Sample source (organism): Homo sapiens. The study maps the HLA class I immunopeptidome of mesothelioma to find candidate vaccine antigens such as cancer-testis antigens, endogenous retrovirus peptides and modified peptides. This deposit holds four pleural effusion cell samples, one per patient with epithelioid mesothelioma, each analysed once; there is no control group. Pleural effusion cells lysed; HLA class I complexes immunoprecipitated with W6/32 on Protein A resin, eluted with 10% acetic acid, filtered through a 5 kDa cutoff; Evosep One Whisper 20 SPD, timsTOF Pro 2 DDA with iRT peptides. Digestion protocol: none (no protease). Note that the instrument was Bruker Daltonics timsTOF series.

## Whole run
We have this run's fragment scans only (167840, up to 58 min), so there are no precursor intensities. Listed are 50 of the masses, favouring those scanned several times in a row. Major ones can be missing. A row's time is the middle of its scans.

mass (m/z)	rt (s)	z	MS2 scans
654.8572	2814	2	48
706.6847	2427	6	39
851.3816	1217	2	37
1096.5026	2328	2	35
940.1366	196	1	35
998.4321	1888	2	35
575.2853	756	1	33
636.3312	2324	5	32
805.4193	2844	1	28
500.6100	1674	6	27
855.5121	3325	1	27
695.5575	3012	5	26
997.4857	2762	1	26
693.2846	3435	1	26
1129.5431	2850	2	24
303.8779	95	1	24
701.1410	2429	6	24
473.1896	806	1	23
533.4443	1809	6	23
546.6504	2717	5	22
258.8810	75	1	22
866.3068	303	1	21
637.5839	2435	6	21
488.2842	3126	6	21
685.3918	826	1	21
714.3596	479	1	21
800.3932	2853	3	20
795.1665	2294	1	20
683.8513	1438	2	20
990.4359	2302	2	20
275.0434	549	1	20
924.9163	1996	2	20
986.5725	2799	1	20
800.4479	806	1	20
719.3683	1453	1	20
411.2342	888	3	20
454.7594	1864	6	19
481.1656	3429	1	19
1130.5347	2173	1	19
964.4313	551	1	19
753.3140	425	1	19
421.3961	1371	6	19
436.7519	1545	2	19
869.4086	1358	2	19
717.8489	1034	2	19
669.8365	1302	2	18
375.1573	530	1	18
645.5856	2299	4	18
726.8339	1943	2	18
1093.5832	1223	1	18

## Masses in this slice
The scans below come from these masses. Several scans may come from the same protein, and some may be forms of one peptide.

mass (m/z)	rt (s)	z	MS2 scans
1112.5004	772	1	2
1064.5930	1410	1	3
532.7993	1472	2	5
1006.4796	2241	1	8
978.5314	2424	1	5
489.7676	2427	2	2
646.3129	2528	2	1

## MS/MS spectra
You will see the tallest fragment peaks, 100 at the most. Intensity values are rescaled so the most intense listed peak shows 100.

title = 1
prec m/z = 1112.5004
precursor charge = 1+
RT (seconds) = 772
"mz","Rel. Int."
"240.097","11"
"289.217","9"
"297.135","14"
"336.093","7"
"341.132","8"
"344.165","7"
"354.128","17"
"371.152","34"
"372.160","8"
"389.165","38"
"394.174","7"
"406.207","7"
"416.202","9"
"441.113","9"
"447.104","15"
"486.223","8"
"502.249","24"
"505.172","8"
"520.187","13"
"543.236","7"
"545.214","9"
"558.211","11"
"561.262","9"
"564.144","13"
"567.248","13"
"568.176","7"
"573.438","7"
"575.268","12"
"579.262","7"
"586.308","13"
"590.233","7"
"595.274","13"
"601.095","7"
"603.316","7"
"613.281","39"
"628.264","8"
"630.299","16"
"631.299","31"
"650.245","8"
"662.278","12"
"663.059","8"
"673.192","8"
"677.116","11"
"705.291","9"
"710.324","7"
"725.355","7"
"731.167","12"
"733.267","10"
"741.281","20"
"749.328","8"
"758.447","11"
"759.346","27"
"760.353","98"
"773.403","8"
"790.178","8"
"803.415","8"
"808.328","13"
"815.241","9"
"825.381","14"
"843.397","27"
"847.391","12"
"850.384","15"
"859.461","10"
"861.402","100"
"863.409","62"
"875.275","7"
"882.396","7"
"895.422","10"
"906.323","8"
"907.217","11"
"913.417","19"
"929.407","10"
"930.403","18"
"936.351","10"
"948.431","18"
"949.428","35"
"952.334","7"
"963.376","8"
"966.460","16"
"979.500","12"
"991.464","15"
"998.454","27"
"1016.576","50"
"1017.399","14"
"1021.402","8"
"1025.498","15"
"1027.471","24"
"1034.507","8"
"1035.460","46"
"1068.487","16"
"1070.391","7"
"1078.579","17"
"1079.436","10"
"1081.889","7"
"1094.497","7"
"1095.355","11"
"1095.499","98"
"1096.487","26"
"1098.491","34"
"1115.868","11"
Peaks accounted for: b3 = 389.165; b4 = 502.249; b5-NH3 = 613.281; b5 = 630.299; b6 = 759.346; y7 = 861.402; b8-H2O = 929.407; b8-NH3 = 930.403; y8 = 998.454; parent-H2O = 1094.497
Likeliest peptide: NHHLQETSF [very strong, 99%]
Protein: Translationally-controlled tumor protein (TPT1, P13693) (or a close relative)

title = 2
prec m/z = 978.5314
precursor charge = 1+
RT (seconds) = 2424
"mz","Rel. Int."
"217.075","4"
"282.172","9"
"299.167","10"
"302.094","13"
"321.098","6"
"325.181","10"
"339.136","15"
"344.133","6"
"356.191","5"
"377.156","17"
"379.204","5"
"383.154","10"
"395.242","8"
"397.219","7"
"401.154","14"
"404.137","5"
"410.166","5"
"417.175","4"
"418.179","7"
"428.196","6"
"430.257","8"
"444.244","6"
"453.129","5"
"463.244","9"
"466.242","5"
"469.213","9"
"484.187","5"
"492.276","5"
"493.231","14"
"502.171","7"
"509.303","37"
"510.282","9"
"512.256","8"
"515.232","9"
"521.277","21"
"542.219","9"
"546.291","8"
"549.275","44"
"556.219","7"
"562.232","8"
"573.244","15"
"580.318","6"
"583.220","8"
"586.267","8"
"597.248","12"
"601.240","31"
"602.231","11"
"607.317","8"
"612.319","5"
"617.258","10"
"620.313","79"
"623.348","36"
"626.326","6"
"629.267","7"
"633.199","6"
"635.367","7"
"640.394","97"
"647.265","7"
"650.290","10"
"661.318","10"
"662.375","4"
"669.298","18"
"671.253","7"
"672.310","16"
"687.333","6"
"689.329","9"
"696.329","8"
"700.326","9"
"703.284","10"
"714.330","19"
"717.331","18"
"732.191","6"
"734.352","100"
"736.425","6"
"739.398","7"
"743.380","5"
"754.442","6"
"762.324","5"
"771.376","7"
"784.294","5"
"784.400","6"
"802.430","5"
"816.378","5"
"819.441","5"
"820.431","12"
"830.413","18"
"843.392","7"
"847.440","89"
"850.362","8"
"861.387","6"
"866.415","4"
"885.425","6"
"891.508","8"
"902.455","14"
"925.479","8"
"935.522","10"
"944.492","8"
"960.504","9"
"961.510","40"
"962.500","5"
Peaks accounted for: internal-LAN = 299.167; internal-NPL = 325.181; b3 = 339.136; b4-H2O = 418.179; y4 = 430.257; internal-PLANI = 509.303; a5 = 521.277; b5 = 549.275; b6 = 620.313; y6 = 640.394; b7-NH3 = 717.331; b7 = 734.352; y7 = 754.442; a8 = 819.441; b8-NH3 = 830.413; b8 = 847.440; y8 = 891.508; parent-H2O = 960.504; parent-NH3 = 961.510; parent-NH3 M+1 = 962.500
Likeliest peptide: SHNPLANIL [very strong, 99%]
Protein: Regulation of nuclear pre-mRNA domain-containing protein 2 (RPRD2, Q5VT52)

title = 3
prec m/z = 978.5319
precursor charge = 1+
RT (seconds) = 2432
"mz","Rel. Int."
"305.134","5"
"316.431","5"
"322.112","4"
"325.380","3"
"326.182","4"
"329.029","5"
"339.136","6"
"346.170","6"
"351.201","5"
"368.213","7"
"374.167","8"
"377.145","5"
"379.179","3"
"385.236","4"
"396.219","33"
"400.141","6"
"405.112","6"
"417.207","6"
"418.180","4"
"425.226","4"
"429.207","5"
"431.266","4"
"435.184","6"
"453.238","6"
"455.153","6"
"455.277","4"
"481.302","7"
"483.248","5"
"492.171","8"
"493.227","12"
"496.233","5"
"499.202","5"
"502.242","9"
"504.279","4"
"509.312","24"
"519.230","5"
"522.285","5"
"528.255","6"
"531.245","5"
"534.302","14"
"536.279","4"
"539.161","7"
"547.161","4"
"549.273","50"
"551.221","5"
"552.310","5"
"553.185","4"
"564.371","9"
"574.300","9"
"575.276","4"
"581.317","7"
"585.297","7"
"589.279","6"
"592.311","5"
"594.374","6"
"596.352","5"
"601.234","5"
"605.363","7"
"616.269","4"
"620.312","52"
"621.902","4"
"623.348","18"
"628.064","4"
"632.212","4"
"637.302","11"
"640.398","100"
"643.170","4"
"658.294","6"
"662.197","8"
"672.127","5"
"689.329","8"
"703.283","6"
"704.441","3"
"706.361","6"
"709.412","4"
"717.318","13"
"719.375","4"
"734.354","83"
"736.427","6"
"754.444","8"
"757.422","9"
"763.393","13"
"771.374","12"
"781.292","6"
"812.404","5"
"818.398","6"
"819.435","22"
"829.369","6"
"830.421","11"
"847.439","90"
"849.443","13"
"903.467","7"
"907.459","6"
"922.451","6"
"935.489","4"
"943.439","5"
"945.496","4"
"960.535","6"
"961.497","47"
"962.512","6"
The same precursor as scan 2 and at about the same time. Recurring here: that scan's b3, b5, b6, b7, b8, y6 and y7.
Peaks accounted for: b3 = 339.136; internal-NPLA = 396.219; b4-H2O = 418.180; internal-PLANI = 509.312; b5 = 549.273; a6 = 592.311; b6 = 620.312; y6 = 640.398; a7 = 706.361; b7-NH3 = 717.318; b7 = 734.354; y7 = 754.444; a8 = 819.435; b8-NH3 = 830.421; b8 = 847.439; parent-NH3 = 961.497; parent-NH3 M+1 = 962.512
Likeliest peptide: SHNPLANIL [very strong, 99%]
Protein: Regulation of nuclear pre-mRNA domain-containing protein 2 (RPRD2, Q5VT52)

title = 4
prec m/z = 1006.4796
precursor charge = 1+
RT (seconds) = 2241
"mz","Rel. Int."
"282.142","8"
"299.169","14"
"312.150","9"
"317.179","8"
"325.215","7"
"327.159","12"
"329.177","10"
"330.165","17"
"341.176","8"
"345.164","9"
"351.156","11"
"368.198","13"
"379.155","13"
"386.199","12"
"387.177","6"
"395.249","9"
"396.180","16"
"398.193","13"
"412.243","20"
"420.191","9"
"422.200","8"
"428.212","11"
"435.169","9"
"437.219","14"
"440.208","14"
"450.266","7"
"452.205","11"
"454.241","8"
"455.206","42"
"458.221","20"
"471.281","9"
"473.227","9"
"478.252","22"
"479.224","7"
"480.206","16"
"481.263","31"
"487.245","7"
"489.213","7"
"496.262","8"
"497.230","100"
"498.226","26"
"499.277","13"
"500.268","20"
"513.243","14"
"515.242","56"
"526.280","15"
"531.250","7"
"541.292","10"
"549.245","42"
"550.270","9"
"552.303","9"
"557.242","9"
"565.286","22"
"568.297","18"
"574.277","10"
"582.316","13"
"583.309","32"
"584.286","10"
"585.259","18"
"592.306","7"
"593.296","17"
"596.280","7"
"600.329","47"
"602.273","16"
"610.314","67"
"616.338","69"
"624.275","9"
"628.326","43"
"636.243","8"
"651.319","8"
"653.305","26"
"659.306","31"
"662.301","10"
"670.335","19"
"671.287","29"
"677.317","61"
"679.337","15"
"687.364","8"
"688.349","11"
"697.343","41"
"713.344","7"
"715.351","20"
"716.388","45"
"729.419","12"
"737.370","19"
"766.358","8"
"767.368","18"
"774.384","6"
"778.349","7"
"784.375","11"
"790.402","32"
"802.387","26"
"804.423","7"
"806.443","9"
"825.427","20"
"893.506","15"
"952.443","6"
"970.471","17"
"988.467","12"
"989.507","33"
Peaks accounted for: internal-IQG = 299.169; internal-SIQ = 329.177; b3 = 330.165; y3 = 379.155; internal-SIQG = 386.199; b4-H2O = 440.208; b4 = 458.221; a5 = 487.245; b5-H2O = 497.230; b5-H2O M+1 = 498.226; b5 = 515.242; y5-H2O = 531.250; a6 = 600.329; b6-H2O = 610.314; b6 = 628.326; y6-H2O = 659.306; y6 = 677.317; a7 = 687.364; b7-H2O = 697.343; b7 = 715.351; a8 = 774.384; b8-H2O = 784.375; y7 = 790.402; b8 = 802.387; parent-H2O = 988.467
Likeliest peptide: ESIQGLSSW [very strong, 99%]
Protein: Regulation of nuclear pre-mRNA domain-containing protein 2 (RPRD2, Q5VT52)

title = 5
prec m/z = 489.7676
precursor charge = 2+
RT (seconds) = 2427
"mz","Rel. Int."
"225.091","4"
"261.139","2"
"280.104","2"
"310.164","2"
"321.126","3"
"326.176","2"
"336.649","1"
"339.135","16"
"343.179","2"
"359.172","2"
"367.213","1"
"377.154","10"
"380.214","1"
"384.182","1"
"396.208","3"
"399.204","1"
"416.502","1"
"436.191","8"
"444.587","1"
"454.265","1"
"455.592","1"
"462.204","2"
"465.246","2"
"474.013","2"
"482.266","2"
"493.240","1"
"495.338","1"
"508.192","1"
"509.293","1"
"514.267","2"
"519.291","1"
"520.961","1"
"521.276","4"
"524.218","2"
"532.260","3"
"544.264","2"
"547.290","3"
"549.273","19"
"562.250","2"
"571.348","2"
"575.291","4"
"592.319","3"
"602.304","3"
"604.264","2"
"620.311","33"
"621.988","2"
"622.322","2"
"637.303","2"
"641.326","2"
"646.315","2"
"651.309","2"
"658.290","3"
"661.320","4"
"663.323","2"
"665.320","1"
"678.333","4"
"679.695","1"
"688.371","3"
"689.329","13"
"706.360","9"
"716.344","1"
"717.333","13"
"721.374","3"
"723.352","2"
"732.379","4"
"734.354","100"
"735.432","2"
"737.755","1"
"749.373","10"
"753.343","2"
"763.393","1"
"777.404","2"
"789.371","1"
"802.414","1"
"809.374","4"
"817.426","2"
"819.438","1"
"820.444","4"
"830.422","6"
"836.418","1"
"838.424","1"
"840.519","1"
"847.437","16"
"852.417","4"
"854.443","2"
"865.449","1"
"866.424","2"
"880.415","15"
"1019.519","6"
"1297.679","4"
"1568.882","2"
Same neutral mass as scan 2, in a different charge state and at about the same time. Shared peaks include that scan's b3, b5, b6, b7 and b8.
Peaks accounted for: b3-H2O = 321.126; b3 = 339.135; b4 = 436.191; a5 = 521.276; b5 = 549.273; a6 = 592.319; b6-H2O = 602.304; b6 = 620.311; a7 = 706.360; b7-H2O = 716.344; b7-NH3 = 717.333; b7 = 734.354; a8 = 819.438; b8 = 847.437
Likeliest peptide: SHNPLANIL [very strong, 99%]
Protein: Regulation of nuclear pre-mRNA domain-containing protein 2 (RPRD2, Q5VT52)

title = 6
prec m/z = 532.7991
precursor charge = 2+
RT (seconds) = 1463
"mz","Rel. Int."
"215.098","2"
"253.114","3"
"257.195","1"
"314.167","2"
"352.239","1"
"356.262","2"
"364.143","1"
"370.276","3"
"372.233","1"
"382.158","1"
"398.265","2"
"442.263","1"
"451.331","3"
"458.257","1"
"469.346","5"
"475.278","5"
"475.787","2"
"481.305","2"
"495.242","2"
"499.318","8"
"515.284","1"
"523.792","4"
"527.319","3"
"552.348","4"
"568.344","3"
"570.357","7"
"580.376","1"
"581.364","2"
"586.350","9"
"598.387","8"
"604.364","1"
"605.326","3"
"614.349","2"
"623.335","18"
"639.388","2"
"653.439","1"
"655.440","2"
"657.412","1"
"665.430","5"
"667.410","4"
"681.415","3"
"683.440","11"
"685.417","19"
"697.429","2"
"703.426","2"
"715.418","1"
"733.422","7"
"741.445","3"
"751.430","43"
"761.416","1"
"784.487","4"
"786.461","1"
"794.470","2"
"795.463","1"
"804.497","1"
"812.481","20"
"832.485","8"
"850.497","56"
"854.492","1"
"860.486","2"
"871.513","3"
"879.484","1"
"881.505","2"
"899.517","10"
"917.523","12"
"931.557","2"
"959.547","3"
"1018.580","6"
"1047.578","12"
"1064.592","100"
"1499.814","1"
Peaks accounted for: b2 = 215.098; y2 = 253.114; internal-KK = 257.195; b3 = 314.167; internal-VKK = 356.262; y3-H2O = 364.143; internal-KKI = 370.276; y3 = 382.158; b4 = 442.263; internal-KIES = 458.257; internal-VKKI = 469.346; y4 = 495.242; internal-KKIE = 499.318; parent-H2O++ = 523.792; b5-H2O = 552.348; b5 = 570.357; y5-H2O = 605.326; y5 = 623.335; a6 = 655.440; b6-H2O = 665.430; b6 = 683.440; y6-H2O = 733.422; y6 = 751.430; a7 = 784.487; b7-H2O = 794.470; b7-H2O M+1 = 795.463; b7 = 812.481; y7-H2O = 832.485; y7 = 850.497; a8 = 871.513; b8-H2O = 881.505; b8 = 899.517; y8-H2O = 931.557; parent = 1064.592
Likeliest peptide: DVVKKIESF [very strong, 99%]
Protein: Peptidyl-prolyl cis-trans isomerase F, mitochondrial (PPIF, P30405)

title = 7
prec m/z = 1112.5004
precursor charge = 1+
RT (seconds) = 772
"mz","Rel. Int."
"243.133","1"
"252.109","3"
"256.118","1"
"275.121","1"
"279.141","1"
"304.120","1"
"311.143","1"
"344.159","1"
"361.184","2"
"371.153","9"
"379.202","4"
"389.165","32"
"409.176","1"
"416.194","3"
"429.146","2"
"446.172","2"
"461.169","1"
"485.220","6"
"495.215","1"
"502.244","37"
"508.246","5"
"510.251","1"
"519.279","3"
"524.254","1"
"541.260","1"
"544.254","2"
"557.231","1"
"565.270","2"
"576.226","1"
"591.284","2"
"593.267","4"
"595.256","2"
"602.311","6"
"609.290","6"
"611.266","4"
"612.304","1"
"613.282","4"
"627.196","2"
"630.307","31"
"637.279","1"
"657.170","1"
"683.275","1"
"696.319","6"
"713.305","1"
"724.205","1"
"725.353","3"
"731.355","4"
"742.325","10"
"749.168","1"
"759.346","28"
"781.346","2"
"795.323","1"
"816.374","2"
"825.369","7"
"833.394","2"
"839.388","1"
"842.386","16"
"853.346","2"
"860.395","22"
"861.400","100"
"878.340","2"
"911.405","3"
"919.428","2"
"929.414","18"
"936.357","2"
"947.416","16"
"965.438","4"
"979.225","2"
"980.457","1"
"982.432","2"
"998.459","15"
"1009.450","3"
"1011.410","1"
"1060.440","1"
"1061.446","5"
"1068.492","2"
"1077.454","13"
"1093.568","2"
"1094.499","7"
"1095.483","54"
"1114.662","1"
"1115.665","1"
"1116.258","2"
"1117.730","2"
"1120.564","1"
Same precursor as scan 1 and at about the same time. The peaks in common include that scan's b3, b4, b5, b6, y7 and y8.
Peaks accounted for: b2 = 252.109; internal-HH = 275.121; internal-HLQ = 379.202; b3 = 389.165; b4-NH3 = 485.220; b4 = 502.244; internal-HLQE = 508.246; a5 = 602.311; y5 = 611.266; b5-H2O = 612.304; b5-NH3 = 613.282; b5 = 630.307; a6 = 731.355; b6-NH3 = 742.325; b6 = 759.346; b7-H2O = 842.386; b7 = 860.395; y7 = 861.400; a8 = 919.428; b8-H2O = 929.414; b8 = 947.416; y8-H2O = 980.457; y8 = 998.459; parent-H2O = 1094.499; parent-NH3 = 1095.483
Likeliest peptide: NHHLQETSF [very strong, 99%]
Protein: Translationally-controlled tumor protein (TPT1, P13693) (or a close relative)

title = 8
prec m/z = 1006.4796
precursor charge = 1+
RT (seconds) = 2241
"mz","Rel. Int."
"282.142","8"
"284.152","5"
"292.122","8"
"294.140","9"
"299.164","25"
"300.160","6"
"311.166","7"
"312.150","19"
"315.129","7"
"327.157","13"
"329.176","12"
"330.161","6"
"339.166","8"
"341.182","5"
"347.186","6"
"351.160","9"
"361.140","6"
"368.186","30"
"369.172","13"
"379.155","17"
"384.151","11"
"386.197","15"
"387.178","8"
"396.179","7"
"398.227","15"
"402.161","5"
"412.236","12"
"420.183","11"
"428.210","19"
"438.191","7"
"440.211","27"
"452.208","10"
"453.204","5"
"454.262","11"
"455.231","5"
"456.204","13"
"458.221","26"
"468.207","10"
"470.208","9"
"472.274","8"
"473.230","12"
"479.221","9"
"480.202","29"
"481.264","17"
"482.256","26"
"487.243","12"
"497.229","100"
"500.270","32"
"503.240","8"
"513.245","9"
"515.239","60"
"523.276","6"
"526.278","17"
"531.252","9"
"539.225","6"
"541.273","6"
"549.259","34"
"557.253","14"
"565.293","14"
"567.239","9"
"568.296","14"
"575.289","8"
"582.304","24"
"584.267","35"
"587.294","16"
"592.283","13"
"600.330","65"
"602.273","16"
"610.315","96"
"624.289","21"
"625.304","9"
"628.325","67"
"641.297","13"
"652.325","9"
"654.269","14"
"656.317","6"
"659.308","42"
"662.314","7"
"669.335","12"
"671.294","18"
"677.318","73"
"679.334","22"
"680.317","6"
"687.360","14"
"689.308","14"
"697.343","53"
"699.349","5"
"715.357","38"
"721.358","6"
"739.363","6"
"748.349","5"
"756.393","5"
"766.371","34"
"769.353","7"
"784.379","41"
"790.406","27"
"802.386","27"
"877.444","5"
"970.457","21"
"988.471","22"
Same precursor as scan 4 and at about the same time. Shared peaks include that scan's b4, b5, b6, b7, b8, y3, y6 and y7.
Peaks accounted for: y2 = 292.122; internal-IQG = 299.164; internal-SIQ-H2O = 311.166; internal-SIQ = 329.176; b3 = 330.161; y3 = 379.155; internal-SIQG = 386.197; b4-H2O = 440.211; b4 = 458.221; a5 = 487.243; b5-H2O = 497.229; b5 = 515.239; y5-H2O = 531.252; y5 = 549.259; a6 = 600.330; b6-H2O = 610.315; b6 = 628.325; y6-H2O = 659.308; y6 = 677.318; a7 = 687.360; b7-H2O = 697.343; b7 = 715.357; b8-H2O = 784.379; y7 = 790.406; b8 = 802.386; y8 = 877.444; parent-H2O = 988.471
Likeliest peptide: ESIQGLSSW [very strong, 99%]
Protein: Regulation of nuclear pre-mRNA domain-containing protein 2 (RPRD2, Q5VT52)

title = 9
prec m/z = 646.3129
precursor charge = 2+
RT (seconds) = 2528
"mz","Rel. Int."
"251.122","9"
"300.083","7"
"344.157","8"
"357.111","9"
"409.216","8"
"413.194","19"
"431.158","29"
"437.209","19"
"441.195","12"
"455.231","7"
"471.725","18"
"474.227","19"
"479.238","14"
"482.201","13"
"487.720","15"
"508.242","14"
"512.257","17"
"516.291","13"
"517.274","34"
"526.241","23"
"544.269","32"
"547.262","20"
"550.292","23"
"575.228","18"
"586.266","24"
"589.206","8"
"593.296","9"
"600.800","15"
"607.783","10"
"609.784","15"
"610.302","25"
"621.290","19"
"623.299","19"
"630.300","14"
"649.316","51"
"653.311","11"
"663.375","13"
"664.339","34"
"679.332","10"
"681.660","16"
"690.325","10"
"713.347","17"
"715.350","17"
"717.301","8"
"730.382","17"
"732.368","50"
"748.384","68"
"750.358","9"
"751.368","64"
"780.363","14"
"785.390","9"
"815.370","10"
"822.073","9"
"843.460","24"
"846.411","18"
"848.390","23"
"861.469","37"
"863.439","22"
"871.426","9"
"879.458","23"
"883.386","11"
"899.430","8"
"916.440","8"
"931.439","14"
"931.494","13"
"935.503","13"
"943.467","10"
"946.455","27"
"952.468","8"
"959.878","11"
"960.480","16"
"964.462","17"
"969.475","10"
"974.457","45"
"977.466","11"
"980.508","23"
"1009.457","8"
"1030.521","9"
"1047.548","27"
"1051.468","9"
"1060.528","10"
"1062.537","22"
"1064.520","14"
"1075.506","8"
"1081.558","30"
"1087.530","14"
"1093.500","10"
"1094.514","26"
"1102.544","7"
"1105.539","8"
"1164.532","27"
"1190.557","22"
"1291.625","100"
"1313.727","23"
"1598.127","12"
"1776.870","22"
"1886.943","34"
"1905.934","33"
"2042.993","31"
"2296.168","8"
Peaks accounted for: b3 = 431.158; y3 = 455.231; b8++ = 487.720; y4 = 512.257; b9++ = 544.269; y5 = 649.316; y6 = 748.384; b6 = 780.363; y7 = 861.469; a8 = 946.455; b8 = 974.457; y8 = 1047.548; b9 = 1087.530; parent = 1291.625
Likeliest peptide: DEWIVHGHLW [very strong, 99%]
Protein: Gamma-tubulin complex component 5 (TUBGCP5, Q96RT8)

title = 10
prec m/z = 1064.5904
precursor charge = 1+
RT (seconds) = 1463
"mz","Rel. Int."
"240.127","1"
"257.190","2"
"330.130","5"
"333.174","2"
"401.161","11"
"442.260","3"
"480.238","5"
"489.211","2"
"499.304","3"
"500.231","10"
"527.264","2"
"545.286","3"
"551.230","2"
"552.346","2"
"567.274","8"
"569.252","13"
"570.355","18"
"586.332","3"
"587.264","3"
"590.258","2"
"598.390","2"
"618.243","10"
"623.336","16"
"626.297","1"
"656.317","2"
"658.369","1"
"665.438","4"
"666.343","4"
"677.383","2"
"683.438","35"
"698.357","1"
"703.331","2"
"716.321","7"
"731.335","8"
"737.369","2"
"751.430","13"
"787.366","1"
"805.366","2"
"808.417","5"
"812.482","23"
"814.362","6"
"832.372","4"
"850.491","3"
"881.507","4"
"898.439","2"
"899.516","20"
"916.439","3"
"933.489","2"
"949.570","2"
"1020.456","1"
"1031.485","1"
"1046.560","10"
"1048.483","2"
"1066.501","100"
Same neutral mass as scan 6, in a different charge state and at about the same time. The peaks in common include scan 6's b4, b5, b6, b7, b8, y5, y6 and y7.
Peaks accounted for: b4 = 442.260; b5-H2O = 552.346; b5 = 570.355; y5 = 623.336; b6-H2O = 665.438; b6 = 683.438; y6 = 751.430; b7 = 812.482; y7 = 850.491; b8-H2O = 881.507; b8 = 899.516; y8 = 949.570; parent-H2O = 1046.560
Likeliest peptide: DVVKKIESF [very strong, 99%]
Protein: Peptidyl-prolyl cis-trans isomerase F, mitochondrial (PPIF, P30405)

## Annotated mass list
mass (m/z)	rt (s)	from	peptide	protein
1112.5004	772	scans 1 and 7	NHHLQETSF	TPT1 (or a close relative)
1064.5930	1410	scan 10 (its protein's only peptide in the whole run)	DVVKKIESF	PPIF (rests on one peptide)
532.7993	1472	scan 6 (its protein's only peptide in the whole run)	DVVKKIESF	PPIF (rests on one peptide)
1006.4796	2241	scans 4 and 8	ESIQGLSSW	RPRD2
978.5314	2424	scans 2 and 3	SHNPLANIL	RPRD2
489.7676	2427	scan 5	SHNPLANIL	RPRD2
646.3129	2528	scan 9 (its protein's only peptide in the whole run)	DEWIVHGHLW	TUBGCP5 (rests on one peptide)

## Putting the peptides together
- Scans 2, 3, 4, 5 and 8: 2 peptides of Regulation of nuclear pre-mRNA domain-containing protein 2 (RPRD2, Q5VT52). These scans cover residues 39-47 and 503-511 of its 1461 residues.